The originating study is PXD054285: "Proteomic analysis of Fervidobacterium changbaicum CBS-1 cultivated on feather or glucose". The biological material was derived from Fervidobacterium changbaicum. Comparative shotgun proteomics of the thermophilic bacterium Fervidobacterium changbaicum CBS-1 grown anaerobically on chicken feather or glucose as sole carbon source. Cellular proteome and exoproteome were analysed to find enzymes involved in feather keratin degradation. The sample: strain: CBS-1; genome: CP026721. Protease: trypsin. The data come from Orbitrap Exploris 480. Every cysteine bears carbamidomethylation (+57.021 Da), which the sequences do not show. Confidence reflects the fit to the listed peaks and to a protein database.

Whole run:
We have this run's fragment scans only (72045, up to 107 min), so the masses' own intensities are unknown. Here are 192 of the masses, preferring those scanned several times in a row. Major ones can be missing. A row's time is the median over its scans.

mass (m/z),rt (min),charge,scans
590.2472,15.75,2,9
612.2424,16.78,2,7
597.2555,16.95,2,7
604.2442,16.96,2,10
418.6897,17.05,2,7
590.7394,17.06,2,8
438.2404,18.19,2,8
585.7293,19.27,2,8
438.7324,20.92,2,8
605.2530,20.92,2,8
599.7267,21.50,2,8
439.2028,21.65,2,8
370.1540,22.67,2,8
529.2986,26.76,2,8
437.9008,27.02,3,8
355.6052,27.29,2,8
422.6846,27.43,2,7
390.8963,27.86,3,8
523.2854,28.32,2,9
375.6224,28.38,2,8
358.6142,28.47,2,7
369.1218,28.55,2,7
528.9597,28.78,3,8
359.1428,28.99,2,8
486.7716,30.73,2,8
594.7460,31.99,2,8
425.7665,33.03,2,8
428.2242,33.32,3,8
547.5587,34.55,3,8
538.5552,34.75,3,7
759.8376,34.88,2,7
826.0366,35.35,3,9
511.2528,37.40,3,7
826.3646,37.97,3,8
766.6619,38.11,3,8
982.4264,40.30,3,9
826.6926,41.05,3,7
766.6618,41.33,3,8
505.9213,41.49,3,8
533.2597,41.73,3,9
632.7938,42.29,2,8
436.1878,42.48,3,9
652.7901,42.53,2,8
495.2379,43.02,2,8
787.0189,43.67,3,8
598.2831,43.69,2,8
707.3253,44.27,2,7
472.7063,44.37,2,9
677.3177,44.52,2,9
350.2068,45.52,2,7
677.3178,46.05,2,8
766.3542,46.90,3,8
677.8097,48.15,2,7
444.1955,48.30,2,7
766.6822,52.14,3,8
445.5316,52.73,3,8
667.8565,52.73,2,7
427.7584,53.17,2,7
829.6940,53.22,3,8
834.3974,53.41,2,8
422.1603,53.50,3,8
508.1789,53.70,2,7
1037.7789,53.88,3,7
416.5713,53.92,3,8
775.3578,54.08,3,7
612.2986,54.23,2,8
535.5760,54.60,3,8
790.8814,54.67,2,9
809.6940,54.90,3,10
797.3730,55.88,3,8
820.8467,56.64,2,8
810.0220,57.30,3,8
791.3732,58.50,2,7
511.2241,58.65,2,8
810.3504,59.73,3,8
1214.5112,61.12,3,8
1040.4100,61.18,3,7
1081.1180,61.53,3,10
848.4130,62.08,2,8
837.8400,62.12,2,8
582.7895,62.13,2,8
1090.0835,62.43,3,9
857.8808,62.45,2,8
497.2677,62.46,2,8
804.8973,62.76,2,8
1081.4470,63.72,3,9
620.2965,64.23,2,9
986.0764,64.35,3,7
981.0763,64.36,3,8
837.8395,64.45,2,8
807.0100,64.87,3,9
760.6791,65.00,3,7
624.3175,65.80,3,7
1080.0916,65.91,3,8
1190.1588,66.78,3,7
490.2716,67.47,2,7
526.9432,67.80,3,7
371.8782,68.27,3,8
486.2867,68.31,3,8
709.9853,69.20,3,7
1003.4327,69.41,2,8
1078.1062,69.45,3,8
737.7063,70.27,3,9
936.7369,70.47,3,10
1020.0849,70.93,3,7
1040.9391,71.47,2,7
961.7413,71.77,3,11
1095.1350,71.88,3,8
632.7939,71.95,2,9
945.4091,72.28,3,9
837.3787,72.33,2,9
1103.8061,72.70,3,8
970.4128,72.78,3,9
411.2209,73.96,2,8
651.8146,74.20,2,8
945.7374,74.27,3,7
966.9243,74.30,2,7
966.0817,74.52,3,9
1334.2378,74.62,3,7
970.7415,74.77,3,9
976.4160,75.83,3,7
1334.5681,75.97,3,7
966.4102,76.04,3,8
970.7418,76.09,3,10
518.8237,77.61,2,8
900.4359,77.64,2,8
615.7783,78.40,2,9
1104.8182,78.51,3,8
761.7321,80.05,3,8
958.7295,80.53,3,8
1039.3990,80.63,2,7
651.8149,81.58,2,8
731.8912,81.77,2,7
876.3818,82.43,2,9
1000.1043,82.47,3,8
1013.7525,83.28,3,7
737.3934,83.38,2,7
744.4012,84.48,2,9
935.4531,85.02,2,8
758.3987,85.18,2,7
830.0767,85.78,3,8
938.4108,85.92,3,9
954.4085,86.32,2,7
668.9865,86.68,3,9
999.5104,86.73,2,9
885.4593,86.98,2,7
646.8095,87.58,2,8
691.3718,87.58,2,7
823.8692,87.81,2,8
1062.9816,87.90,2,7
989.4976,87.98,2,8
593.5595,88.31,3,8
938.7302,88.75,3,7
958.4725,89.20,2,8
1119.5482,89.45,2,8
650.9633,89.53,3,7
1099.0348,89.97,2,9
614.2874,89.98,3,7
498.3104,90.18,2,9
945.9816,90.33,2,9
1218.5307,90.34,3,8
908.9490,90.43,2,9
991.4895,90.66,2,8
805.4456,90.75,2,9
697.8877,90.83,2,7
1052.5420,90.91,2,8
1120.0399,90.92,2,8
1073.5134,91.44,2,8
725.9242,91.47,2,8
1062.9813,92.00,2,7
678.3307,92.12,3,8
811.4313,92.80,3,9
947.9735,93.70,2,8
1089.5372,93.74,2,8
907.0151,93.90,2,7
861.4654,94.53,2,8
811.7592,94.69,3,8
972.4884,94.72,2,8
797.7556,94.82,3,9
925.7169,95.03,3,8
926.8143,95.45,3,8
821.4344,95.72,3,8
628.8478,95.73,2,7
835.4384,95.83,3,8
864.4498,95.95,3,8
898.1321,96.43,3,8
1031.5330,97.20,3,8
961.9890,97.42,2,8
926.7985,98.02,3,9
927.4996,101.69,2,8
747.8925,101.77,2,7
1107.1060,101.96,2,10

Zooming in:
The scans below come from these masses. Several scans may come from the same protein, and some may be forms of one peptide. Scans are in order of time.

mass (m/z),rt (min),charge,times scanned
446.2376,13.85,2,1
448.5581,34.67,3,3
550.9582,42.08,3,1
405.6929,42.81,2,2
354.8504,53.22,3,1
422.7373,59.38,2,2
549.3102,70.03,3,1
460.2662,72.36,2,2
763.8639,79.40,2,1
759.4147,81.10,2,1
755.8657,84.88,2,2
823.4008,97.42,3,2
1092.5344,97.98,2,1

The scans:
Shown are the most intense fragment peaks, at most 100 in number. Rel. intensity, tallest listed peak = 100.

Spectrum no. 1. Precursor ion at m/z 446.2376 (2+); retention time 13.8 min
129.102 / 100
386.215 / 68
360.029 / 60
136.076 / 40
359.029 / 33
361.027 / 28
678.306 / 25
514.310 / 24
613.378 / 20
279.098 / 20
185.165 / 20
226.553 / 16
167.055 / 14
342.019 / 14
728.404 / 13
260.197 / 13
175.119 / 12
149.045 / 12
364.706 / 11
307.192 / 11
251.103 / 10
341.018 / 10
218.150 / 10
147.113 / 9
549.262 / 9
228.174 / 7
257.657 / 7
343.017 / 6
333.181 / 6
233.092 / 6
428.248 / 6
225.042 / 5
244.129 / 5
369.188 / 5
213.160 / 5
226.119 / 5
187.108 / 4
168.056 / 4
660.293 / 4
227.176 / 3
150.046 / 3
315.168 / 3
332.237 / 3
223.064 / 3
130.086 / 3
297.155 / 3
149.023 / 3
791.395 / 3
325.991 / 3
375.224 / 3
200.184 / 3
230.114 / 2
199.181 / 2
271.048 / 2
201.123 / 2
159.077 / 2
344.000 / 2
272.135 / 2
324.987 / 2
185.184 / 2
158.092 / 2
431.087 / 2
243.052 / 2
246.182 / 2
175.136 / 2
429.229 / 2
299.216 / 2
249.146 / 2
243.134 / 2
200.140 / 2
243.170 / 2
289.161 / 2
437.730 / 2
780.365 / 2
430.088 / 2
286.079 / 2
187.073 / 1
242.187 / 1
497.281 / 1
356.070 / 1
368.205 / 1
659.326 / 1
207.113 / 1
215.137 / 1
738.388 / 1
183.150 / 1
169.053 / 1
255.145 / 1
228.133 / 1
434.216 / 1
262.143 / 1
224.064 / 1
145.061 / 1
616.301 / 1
What each peak is: 175.119 y1 +R | 289.161 y2 +N | 386.215 y3 +P | 514.310 y4 +K | 257.657 y4++ | 613.378 y5 +V | 307.192 y5++ | 728.404 y6 +D | 364.706 y6++ | 279.098 b2 +YD | 158.092 y1-NH3 | 272.135 y2-NH3 | 368.205 y3-H2O | 369.188 y3-NH3 | 497.281 y4-NH3 | 249.146 y4-NH3++ | 251.103 a2 | 136.076 imm(Y)
Sequences that fit:
1. YDVKPNR (secure)
From: Type I glutamate--ammonia ligase (glnA, A0ABX5QTI6)

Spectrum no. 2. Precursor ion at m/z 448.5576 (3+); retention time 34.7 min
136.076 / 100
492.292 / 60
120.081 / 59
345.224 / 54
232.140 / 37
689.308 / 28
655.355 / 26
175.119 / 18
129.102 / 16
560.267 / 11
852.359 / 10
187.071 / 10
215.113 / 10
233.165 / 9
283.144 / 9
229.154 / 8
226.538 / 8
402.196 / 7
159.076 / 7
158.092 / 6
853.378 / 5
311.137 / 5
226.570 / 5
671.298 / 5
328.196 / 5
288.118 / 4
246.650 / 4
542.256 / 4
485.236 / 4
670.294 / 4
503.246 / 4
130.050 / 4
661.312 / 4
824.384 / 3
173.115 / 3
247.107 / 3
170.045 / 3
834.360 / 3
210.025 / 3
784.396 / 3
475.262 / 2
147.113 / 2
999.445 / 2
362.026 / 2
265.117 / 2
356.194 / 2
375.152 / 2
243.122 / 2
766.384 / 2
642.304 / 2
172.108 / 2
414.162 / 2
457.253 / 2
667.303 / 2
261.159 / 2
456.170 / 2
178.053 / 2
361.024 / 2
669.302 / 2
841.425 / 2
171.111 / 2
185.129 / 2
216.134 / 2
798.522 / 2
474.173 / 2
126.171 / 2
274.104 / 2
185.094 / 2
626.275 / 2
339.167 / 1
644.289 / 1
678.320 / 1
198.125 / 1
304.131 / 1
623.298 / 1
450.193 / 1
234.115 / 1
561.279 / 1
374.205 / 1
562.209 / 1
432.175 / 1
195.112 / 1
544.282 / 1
What each peak is: 175.119 y1 +R | 232.140 y2 +G | 345.224 y3 +I | 173.115 y3++ | 492.292 y4 +F | 246.650 y4++ | 655.355 y5 +Y | 784.396 y6 +E | 841.425 y7 +G | 216.134 b2 +KS | 402.196 b4 +GE | 503.246 b5 +T | 560.267 b6 +G | 689.308 b7 +E | 999.445 b9 +YF | 158.092 y1-NH3 | 215.113 y2-NH3 | 328.196 y3-NH3 | 475.262 y4-NH3 | 766.384 y6-H2O | 198.125 b2-H2O | 485.236 b5-H2O | 243.122 b5-H2O++ | 542.256 b6-H2O | 671.298 b7-H2O | 834.360 b8-H2O | 374.205 a4 | 661.312 a7 | 159.076 TG internal | 171.111 IG internal | 187.071 GE internal | 233.165 FI-CO internal | 261.159 FI internal | 274.104 SGE internal | 283.144 YF-CO internal | 288.118 GET internal | 311.137 YF internal | 375.152 SGET internal | 120.081 imm(F) | 136.076 imm(Y)
Sequences that fit:
1. KSGETGEYFIGR (secure)
From: Type I glutamate--ammonia ligase (glnA, A0ABX5QTI6)

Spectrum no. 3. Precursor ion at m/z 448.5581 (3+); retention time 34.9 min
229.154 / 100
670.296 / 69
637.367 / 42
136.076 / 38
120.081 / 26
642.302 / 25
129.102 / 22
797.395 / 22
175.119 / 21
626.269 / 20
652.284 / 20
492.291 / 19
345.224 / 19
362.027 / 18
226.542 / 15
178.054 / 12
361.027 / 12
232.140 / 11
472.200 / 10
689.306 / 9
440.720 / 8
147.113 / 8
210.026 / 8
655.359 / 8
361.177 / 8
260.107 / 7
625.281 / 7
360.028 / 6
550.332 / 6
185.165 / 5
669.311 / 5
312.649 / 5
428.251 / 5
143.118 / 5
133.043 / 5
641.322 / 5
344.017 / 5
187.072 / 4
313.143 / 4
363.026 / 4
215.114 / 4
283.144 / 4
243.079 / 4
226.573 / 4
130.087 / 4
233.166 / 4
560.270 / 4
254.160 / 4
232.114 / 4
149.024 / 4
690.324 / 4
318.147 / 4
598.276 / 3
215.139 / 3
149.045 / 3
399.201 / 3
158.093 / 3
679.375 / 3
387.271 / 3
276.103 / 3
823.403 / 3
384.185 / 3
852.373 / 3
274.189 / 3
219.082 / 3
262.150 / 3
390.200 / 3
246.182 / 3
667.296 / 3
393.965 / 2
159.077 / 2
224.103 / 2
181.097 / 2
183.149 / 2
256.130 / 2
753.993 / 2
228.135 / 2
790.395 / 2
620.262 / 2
Same precursor as scan 2 and at about the same time. The peaks in common include that scan's b6, b7, y1, y2, y3, y4 and y5.
What each peak is: 175.119 y1 +R | 232.140 y2 +G | 345.224 y3 +I | 492.291 y4 +F | 655.359 y5 +Y | 560.270 b6 | 689.306 b7 +E | 852.373 b8 +Y | 158.093 y1-NH3 | 215.114 y2-NH3 | 823.403 y7-H2O | 256.130 b3-NH3 | 384.185 b4-H2O | 120.081 imm(F) | 136.076 imm(Y)
Sequences that fit:
1. KSGETGEYFIGR (secure)
From: Type I glutamate--ammonia ligase (glnA, A0ABX5QTI6)

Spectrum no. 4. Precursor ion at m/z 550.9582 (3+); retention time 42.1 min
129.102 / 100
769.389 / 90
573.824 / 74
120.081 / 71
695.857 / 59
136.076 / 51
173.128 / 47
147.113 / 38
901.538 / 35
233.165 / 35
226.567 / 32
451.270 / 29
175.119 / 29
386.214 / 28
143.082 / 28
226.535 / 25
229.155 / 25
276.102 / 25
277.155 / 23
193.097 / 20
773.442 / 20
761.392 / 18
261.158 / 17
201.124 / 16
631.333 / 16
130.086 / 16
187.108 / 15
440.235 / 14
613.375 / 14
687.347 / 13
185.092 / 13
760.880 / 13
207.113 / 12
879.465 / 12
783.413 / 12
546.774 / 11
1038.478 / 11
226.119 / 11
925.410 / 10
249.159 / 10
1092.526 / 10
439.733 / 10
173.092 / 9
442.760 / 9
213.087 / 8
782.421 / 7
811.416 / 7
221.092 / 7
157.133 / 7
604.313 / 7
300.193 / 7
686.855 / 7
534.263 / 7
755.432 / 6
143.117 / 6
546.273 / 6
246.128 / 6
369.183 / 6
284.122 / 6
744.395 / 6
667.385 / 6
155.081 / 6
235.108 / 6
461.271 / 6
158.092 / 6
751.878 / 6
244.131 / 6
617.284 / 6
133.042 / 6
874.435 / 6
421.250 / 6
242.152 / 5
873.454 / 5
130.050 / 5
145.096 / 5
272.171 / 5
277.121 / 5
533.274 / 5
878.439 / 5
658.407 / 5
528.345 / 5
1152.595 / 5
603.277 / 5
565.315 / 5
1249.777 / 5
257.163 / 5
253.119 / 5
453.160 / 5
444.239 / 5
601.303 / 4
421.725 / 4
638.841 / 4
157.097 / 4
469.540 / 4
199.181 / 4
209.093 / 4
Relative to scan 1, the neutral mass is about 759.39 Da heavier. Shared peaks include scan 1's y1, y3 and y5. Shifted by that mass: scan 1's b2 to 1038.478 (b8 here).
What each peak is: 175.119 y1 +R | 386.214 y3 +PN | 613.375 y5 +VK | 573.824 y9++ | 631.333 y10++ +D | 695.857 y11++ +E | 769.389 y12++ +F | 261.158 b2 +IF | 1038.478 b8 | 158.092 y1-NH3 | 369.183 y3-NH3 | 873.454 y7-H2O | 874.435 y7-NH3 | 565.315 y9-NH3++ | 686.855 y11-H2O++ | 687.347 y11-NH3++ | 760.880 y12-NH3++ | 233.165 a2 | 534.263 DVRY internal | 120.081 imm(F) | 136.076 imm(Y)
Sequences that fit:
1. IFEDVRYDVKPNR (secure)
From: Type I glutamate--ammonia ligase (glnA, A0ABX5QTI6)

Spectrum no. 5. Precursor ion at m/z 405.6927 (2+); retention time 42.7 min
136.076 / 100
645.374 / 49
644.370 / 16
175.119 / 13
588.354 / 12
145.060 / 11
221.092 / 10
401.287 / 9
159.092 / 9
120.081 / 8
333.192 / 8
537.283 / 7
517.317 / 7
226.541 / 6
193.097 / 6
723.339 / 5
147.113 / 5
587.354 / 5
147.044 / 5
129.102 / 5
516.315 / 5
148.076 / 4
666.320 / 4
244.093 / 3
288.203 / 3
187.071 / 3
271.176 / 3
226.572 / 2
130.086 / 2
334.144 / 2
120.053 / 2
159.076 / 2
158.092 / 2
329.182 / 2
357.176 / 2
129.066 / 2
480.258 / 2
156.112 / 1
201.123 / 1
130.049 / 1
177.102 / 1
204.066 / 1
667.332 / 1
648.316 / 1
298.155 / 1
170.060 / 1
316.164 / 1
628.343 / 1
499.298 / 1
What each peak is: 147.113 y1 +K | 333.192 y2 +W | 480.258 y3 +F | 537.283 y4 +G | 666.320 y5 +E | 723.339 y6 +G | 145.060 b2 +SG | 129.102 y1-H2O | 130.086 y1-NH3 | 316.164 y2-NH3 | 648.316 y5-H2O | 120.081 imm(F) | 159.092 imm(W)
Sequences that fit:
1. SGEGFWK (secure)
From: Type I glutamate--ammonia ligase (glnA, A0ABX5QTI6)

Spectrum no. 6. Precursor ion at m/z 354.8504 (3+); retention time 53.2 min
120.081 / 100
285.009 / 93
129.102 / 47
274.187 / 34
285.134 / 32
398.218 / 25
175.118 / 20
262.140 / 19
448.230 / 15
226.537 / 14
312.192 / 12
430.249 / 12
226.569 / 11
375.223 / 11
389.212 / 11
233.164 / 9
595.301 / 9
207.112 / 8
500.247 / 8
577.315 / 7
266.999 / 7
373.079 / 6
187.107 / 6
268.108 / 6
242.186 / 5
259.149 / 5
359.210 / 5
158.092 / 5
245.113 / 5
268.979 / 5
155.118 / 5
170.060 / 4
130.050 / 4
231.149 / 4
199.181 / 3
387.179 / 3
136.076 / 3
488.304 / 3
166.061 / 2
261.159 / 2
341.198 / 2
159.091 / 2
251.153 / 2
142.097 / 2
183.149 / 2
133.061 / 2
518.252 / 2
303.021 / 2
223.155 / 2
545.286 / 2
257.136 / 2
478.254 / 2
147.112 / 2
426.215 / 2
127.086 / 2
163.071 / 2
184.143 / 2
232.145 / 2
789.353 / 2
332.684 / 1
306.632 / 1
What each peak is: 175.118 y1 +R | 274.187 y2 +V | 389.212 y3 +D | 518.252 y4 +E | 285.134 b2 +FH | 398.218 b3 +I | 545.286 b4 +F | 789.353 b6 +ED | 158.092 y1-NH3 | 500.247 y4-H2O | 257.136 a2 | 120.081 imm(F)
Sequences that fit:
1. FHIFEDVR (secure)
From: Type I glutamate--ammonia ligase (glnA, A0ABX5QTI6)

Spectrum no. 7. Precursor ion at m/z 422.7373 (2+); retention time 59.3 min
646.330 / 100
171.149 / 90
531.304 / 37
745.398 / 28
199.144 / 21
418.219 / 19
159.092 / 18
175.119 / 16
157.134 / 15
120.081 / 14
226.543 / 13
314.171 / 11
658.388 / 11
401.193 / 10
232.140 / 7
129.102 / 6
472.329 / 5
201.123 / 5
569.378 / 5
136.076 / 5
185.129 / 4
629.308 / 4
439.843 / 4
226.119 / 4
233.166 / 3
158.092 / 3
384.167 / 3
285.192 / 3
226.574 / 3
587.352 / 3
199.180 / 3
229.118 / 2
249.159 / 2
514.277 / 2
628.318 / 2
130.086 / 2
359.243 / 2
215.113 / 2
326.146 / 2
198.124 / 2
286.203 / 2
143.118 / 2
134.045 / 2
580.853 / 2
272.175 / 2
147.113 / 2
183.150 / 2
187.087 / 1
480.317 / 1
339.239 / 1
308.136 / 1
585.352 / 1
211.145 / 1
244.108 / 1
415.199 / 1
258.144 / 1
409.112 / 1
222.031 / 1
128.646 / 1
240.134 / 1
What each peak is: 175.119 y1 +R | 232.140 y2 +G | 418.219 y3 +W | 531.304 y4 +L | 646.330 y5 +D | 745.398 y6 +V | 199.144 b2 +VV | 314.171 b3 +D | 158.092 y1-NH3 | 215.113 y2-NH3 | 401.193 y3-NH3 | 514.277 y4-NH3 | 628.318 y5-H2O | 629.308 y5-NH3 | 171.149 a2 | 201.123 DL-CO internal | 229.118 DL internal | 244.108 WG internal | 415.199 DLW internal | 159.092 imm(W)
Sequences that fit:
1. VVDLWGR (secure)
From: Type I glutamate--ammonia ligase (glnA, A0ABX5QTI6)

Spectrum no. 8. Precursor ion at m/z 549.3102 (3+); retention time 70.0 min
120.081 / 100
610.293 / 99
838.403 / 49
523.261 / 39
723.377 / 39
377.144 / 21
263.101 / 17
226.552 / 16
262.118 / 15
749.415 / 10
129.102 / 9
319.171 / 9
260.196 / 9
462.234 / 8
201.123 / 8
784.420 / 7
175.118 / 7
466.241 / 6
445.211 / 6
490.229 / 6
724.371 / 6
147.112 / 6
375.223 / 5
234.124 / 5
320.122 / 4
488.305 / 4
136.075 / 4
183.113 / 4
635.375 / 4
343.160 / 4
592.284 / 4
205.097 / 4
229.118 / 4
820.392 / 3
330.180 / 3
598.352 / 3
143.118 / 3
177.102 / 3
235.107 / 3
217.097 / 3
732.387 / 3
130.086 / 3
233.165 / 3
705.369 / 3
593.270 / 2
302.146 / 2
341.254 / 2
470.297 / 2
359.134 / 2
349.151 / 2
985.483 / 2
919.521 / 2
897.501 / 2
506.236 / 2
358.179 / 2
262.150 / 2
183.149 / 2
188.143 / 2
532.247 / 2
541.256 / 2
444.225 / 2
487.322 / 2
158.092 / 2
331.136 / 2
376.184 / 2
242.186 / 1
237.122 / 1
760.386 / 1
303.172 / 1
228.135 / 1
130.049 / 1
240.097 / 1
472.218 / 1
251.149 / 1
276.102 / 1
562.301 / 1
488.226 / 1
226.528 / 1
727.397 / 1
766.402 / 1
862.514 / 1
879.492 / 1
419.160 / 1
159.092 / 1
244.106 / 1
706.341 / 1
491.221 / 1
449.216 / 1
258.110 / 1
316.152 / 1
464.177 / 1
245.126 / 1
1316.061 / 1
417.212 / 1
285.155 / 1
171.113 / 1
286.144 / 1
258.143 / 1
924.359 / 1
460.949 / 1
What each peak is: 147.112 y1 +K | 260.196 y2 +L | 375.223 y3 +D | 488.305 y4 +I | 635.375 y5 +F | 749.415 y6 +N | 919.521 y8 +GI | 242.186 b2 +KL | 341.254 b3 +V | 470.297 b4 +E | 598.352 b5 +Q | 727.397 b6 +E | 784.420 b7 +G | 897.501 b8 +I | 129.102 y1-H2O | 130.086 y1-NH3 | 732.387 y6-NH3 | 766.402 b7-H2O | 879.492 b8-H2O | 285.155 GIN internal | 376.184 FID internal | 490.229 NFID internal | 120.081 imm(F)
Sequences that fit:
1. KLVEQEGINFIDLK (secure)
From: Type I glutamate--ammonia ligase (glnA, A0ABX5QTI6)

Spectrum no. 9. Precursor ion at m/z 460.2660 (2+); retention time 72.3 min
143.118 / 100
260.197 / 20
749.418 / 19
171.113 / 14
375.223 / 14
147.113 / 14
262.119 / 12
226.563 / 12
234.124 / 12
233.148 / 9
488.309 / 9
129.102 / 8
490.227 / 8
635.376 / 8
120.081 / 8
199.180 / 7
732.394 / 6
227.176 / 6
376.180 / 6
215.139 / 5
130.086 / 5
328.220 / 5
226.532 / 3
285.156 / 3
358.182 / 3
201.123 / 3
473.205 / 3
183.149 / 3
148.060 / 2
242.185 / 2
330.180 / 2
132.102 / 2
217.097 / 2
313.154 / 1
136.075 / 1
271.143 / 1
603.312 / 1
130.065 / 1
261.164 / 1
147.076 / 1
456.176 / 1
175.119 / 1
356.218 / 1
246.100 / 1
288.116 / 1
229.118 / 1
Against scan 8, the neutral mass is about 726.39 Da lighter. Recurring here: scan 8's y1, y2, y3, y4, y5 and y6. Moved by the same mass: that scan's b8 to 171.113 (b2 here).
What each peak is: 147.113 y1 +K | 260.197 y2 +L | 375.223 y3 +D | 488.309 y4 +I | 635.376 y5 +F | 749.418 y6 +N | 171.113 b2 +GI | 285.156 b3 +N | 129.102 y1-H2O | 130.086 y1-NH3 | 242.185 y2-H2O | 732.394 y6-NH3 | 143.118 a2 | 201.123 ID-CO internal | 229.118 ID internal | 234.124 NF-CO internal | 262.119 NF internal | 490.227 NFID internal | 120.081 imm(F)
Sequences that fit:
1. GINFIDLK (secure)
From: Type I glutamate--ammonia ligase (glnA, A0ABX5QTI6)

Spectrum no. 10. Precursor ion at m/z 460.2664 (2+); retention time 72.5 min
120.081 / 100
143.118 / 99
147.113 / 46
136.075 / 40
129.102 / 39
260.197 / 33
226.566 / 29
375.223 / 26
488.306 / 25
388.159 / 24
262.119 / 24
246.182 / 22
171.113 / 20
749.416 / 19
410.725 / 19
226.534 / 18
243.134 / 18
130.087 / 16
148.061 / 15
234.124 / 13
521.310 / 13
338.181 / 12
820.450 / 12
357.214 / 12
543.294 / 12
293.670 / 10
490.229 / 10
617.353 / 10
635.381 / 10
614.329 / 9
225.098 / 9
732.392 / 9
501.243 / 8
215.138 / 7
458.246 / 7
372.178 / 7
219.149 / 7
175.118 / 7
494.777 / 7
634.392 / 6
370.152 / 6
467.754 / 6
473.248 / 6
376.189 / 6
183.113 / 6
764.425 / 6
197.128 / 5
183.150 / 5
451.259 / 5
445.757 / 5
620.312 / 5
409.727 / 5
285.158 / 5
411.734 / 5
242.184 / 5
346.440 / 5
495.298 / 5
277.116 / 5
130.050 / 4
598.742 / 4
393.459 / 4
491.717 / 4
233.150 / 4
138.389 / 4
The same precursor as scan 9 and at about the same time. Recurring here: that scan's b2, b3, y1, y2, y3, y4, y5 and y6.
What each peak is: 147.113 y1 +K | 260.197 y2 +L | 375.223 y3 +D | 488.306 y4 +I | 635.381 y5 +F | 749.416 y6 +N | 171.113 b2 +GI | 285.158 b3 +N | 129.102 y1-H2O | 130.087 y1-NH3 | 242.184 y2-H2O | 357.214 y3-H2O | 732.392 y6-NH3 | 143.118 a2 | 451.259 p-H2O++ | 234.124 NF-CO internal | 262.119 NF internal | 376.189 FID internal | 490.229 NFID internal | 120.081 imm(F)
Sequences that fit:
1. GINFIDLK (secure)
From: Type I glutamate--ammonia ligase (glnA, A0ABX5QTI6)

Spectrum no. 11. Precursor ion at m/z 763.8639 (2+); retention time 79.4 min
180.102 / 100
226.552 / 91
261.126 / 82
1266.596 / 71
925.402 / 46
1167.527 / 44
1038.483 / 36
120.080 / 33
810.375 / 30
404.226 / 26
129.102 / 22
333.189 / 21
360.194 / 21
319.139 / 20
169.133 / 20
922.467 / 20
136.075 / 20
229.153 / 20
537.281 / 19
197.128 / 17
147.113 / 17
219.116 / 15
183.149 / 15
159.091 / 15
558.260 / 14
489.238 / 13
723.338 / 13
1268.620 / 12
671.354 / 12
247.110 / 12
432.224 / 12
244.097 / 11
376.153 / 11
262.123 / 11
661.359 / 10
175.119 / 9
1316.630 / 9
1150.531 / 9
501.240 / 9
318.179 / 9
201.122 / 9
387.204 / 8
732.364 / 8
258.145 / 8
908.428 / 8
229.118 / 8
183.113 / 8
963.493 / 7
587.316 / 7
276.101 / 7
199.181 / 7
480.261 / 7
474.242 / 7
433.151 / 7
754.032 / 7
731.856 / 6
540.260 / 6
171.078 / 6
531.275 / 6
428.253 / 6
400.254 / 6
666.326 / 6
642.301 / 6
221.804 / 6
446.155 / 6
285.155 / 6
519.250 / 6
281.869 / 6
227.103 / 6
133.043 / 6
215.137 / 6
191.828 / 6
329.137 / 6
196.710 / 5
Against scan 5, the neutral mass is about 716.34 Da heavier. Recurring here: scan 5's y1, y2, y3, y4, y5 and y6.
What each peak is: 147.113 y1 +K | 333.189 y2 +W | 480.261 y3 +F | 537.281 y4 +G | 666.326 y5 +E | 723.338 y6 +G | 810.375 y7 +S | 925.402 y8 +D | 1038.483 y9 +I | 1167.527 y10 +E | 1266.596 y11 +V | 261.126 b2 +IM(ox) | 360.194 b3 +V | 489.238 b4 +E | 129.102 y1-H2O | 197.128 b2-CH4SO | 376.153 M(ox)VE internal | 120.080 imm(F) | 159.091 imm(W)
Sequences that fit:
1. IM(ox)VEIDSGEGFWK (secure)
From: Type I glutamate--ammonia ligase (glnA, A0ABX5QTI6)

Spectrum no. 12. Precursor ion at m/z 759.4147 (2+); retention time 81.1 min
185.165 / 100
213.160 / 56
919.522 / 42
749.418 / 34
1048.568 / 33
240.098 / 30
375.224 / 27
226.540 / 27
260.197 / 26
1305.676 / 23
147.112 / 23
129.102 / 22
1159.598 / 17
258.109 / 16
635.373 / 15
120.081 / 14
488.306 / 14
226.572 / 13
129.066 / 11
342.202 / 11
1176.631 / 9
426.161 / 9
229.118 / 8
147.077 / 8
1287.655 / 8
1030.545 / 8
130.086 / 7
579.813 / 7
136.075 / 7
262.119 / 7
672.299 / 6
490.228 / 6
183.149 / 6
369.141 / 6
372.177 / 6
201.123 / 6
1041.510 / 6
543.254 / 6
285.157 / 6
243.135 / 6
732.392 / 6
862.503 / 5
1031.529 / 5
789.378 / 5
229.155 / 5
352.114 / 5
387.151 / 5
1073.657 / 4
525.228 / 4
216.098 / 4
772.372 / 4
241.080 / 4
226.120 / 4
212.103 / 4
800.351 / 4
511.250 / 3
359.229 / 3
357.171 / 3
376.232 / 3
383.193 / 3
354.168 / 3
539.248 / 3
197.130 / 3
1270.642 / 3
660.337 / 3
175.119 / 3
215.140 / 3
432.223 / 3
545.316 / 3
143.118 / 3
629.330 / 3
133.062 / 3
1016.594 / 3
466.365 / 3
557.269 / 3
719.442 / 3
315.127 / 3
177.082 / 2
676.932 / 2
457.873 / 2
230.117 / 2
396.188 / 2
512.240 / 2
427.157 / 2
Against scan 8, the neutral mass is about 128.09 Da lighter. Shared peaks include scan 8's y1, y2, y3, y4, y5, y6 and y8. Shifted by that mass: that scan's b3 to 213.160 (b2 here), b4 to 342.202 (b3 here).
What each peak is: 147.112 y1 +K | 260.197 y2 +L | 375.224 y3 +D | 488.306 y4 +I | 635.373 y5 +F | 749.418 y6 +N | 862.503 y7 +I | 919.522 y8 +G | 1048.568 y9 +E | 1176.631 y10 +Q | 1305.676 y11 +E | 213.160 b2 +LV | 342.202 b3 +E | 129.102 y1-H2O | 130.086 y1-NH3 | 732.392 y6-NH3 | 1030.545 y9-H2O | 1031.529 y9-NH3 | 1159.598 y10-NH3 | 579.813 y10-H2O++ | 1287.655 y11-H2O | 185.165 a2 | 201.123 VE-CO internal | 229.118 VE internal | 240.098 EQ-H2O internal | 258.109 EQ internal | 262.119 NF internal | 285.157 GIN internal | 315.127 QEG internal | 369.141 EQE-H2O internal | 387.151 EQE internal | 432.223 GINF internal | 490.228 NFID internal | 120.081 imm(F)
Sequences that fit:
1. LVEQEGINFIDLK (secure)
From: Type I glutamate--ammonia ligase (glnA, A0ABX5QTI6)

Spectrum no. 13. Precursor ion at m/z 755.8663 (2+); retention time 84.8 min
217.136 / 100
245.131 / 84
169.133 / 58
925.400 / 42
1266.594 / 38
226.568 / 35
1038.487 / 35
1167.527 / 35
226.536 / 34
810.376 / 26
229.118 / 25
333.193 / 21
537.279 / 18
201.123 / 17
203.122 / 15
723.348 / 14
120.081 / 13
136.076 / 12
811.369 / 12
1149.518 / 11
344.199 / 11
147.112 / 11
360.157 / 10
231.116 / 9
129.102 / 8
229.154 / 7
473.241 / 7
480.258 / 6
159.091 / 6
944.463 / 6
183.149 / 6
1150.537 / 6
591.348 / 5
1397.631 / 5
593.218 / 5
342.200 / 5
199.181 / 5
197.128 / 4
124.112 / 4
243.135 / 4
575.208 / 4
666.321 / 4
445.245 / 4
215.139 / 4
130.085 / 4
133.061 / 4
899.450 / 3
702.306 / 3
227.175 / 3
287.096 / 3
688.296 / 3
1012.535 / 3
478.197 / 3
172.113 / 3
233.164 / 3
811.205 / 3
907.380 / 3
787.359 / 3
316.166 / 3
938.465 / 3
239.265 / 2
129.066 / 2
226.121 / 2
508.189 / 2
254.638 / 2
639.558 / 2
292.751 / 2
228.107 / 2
Against scan 11, the neutral mass is about 16.00 Da lighter. The peaks in common include that scan's y4, y5, y6, y7, y8, y9, y10 and y11. Moved by the same mass: scan 11's b2 to 245.131, b3 to 344.199, b4 to 473.241.
What each peak is: 147.112 y1 +K | 333.193 y2 +W | 480.258 y3 +F | 537.279 y4 +G | 666.321 y5 +E | 723.348 y6 +G | 810.376 y7 +S | 925.400 y8 +D | 1038.487 y9 +I | 1167.527 y10 +E | 1266.594 y11 +V | 1397.631 y12 +M | 245.131 b2 +IM | 344.199 b3 +V | 473.241 b4 +E | 129.102 y1-H2O | 130.085 y1-NH3 | 316.166 y2-NH3 | 1149.518 y10-H2O | 217.136 a2 | 445.245 a4 | 201.123 VE-CO internal | 203.122 MV-CO internal | 215.139 EI-CO internal | 229.118 VE internal | 231.116 MV internal | 243.135 EI internal | 342.200 VEI internal | 360.157 MVE internal | 120.081 imm(F) | 159.091 imm(W)
Sequences that fit:
1. IMVEIDSGEGFWK (secure)
From: Type I glutamate--ammonia ligase (glnA, A0ABX5QTI6)

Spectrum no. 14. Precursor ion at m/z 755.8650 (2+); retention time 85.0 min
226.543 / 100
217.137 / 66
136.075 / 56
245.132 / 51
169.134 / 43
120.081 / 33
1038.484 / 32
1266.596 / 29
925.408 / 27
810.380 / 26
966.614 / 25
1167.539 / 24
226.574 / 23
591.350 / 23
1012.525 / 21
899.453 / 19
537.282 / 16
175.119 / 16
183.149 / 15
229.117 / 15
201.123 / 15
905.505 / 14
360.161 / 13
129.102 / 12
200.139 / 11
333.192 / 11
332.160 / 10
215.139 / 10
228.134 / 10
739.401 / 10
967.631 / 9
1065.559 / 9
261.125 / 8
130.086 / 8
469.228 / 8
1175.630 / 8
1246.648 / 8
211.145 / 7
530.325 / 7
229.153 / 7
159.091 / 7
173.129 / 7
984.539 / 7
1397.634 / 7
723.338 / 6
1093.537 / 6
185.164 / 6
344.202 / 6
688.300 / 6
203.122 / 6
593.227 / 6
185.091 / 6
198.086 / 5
The same precursor as scan 13 and at about the same time. The peaks in common include scan 13's y4, y6, y7, y8, y9, y10, y11 and y12.
What each peak is: 333.192 y2 +WK | 537.282 y4 +GF | 723.338 y6 +GE | 810.380 y7 +S | 925.408 y8 +D | 1038.484 y9 +I | 1167.539 y10 +E | 1266.596 y11 +V | 1397.634 y12 +M | 245.132 b2 +IM | 344.202 b3 +V | 129.102 y1-H2O | 130.086 y1-NH3 | 217.137 a2 | 360.161 MVE internal | 120.081 imm(F) | 159.091 imm(W)
Sequences that fit:
1. IMVEIDSGEGFWK (secure)
From: Type I glutamate--ammonia ligase (glnA, A0ABX5QTI6)

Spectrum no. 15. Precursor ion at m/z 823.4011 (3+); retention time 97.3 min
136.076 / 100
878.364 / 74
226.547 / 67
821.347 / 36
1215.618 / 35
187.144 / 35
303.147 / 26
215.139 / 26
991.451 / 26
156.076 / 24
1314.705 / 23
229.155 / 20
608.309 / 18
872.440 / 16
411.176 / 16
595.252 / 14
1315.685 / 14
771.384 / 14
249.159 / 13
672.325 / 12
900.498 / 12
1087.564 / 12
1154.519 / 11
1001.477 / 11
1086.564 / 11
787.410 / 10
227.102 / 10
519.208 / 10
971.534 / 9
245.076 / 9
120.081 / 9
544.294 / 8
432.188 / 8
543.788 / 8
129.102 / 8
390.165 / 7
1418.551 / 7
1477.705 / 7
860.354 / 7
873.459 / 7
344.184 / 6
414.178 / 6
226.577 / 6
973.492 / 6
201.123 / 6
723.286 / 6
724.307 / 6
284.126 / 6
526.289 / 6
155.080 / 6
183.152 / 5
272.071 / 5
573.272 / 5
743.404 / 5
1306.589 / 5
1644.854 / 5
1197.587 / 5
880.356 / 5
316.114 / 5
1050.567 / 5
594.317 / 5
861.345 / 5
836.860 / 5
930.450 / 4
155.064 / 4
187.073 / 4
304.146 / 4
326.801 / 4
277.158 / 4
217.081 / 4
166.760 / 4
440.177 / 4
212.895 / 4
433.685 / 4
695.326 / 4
What each peak is: 156.076 y1 +H | 303.147 y2 +F | 432.188 y3 +E | 595.252 y4 +Y | 724.307 y5 +E | 821.347 y6 +P | 411.176 y6++ | 878.364 y7 +G | 991.451 y8 +L | 1154.519 y9 +Y | 215.139 b2 +TL | 344.184 b3 +E | 544.294 b5 +SI | 787.410 b7 +KD | 900.498 b8 +I | 971.534 b9 +A | 1086.564 b10 +D | 543.788 b10++ | 1215.618 b11 +E | 608.309 b11++ | 1314.705 b12 +V | 414.178 y3-H2O | 860.354 y7-H2O | 526.289 b5-H2O | 1197.587 b11-H2O | 187.144 a2 | 155.080 GP internal | 187.073 AD internal | 201.123 SI internal | 217.081 ES internal | 227.102 PE internal | 245.076 DE internal | 284.126 GPE internal | 316.114 ADE internal | 390.165 PEY internal | 519.208 PEYE internal | 120.081 imm(F) | 136.076 imm(Y) | 1087.564 b10 isotope
Sequences that fit:
1. TLESIKDIADEVYLGPEYEFH (secure)
From: Type I glutamate--ammonia ligase (glnA, A0ABX5QTI6)

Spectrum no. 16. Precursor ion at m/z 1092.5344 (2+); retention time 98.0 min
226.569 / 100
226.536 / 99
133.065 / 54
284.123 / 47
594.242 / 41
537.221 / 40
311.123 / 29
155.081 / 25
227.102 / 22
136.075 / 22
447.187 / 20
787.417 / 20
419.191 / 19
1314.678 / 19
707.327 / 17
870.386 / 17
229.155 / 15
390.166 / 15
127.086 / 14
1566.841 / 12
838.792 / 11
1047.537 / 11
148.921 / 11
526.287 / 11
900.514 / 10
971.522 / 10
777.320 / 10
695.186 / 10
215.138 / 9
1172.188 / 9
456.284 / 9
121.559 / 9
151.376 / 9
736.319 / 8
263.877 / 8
Against scan 15, the neutral mass is about 284.13 Da lighter. Recurring here: scan 15's b2, b7, b8, b9 and b12. Moved by the same mass: scan 15's y4 to 311.123 (y2 here), y6 to 537.221 (y4 here), y7 to 594.242 (y5 here), y8 to 707.327 (y6 here), y9 to 870.386 (y7 here).
What each peak is: 311.123 y2 +YE | 537.221 y4 +PE | 594.242 y5 +G | 707.327 y6 +L | 870.386 y7 +Y | 215.138 b2 +TL | 787.417 b7 | 900.514 b8 +I | 971.522 b9 +A | 1314.678 b12 +DEV | 526.287 b5-H2O | 284.123 GPE internal | 390.166 PEY internal | 447.187 GPEY internal | 136.075 imm(Y)
Sequences that fit:
1. TLESIKDIADEVYLGPEYE (secure)
From: Type I glutamate--ammonia ligase (glnA, A0ABX5QTI6)

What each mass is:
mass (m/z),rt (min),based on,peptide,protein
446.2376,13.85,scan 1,YDVKPNR,glnA
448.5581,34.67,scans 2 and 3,KSGETGEYFIGR,glnA
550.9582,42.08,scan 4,IFEDVRYDVKPNR,glnA
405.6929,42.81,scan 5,SGEGFWK,glnA
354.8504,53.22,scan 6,FHIFEDVR,glnA
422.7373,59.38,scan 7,VVDLWGR,glnA
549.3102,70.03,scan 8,KLVEQEGINFIDLK,glnA
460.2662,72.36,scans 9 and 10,GINFIDLK,glnA
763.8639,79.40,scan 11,IM(ox)VEIDSGEGFWK,glnA
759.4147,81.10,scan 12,LVEQEGINFIDLK,glnA
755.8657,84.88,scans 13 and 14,IMVEIDSGEGFWK,glnA
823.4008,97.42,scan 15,TLESIKDIADEVYLGPEYEFH,glnA
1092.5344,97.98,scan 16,TLESIKDIADEVYLGPEYE,glnA

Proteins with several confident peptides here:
- Scans 1, 2, 3, 4, 5, 6, 7, 8, 9, 10, 11, 12, 13, 14, 15 and 16: 12 peptides of Type I glutamate--ammonia ligase (glnA, A0ABX5QTI6). These scans cover residues 8-28 and 111-168 of its 456 residues.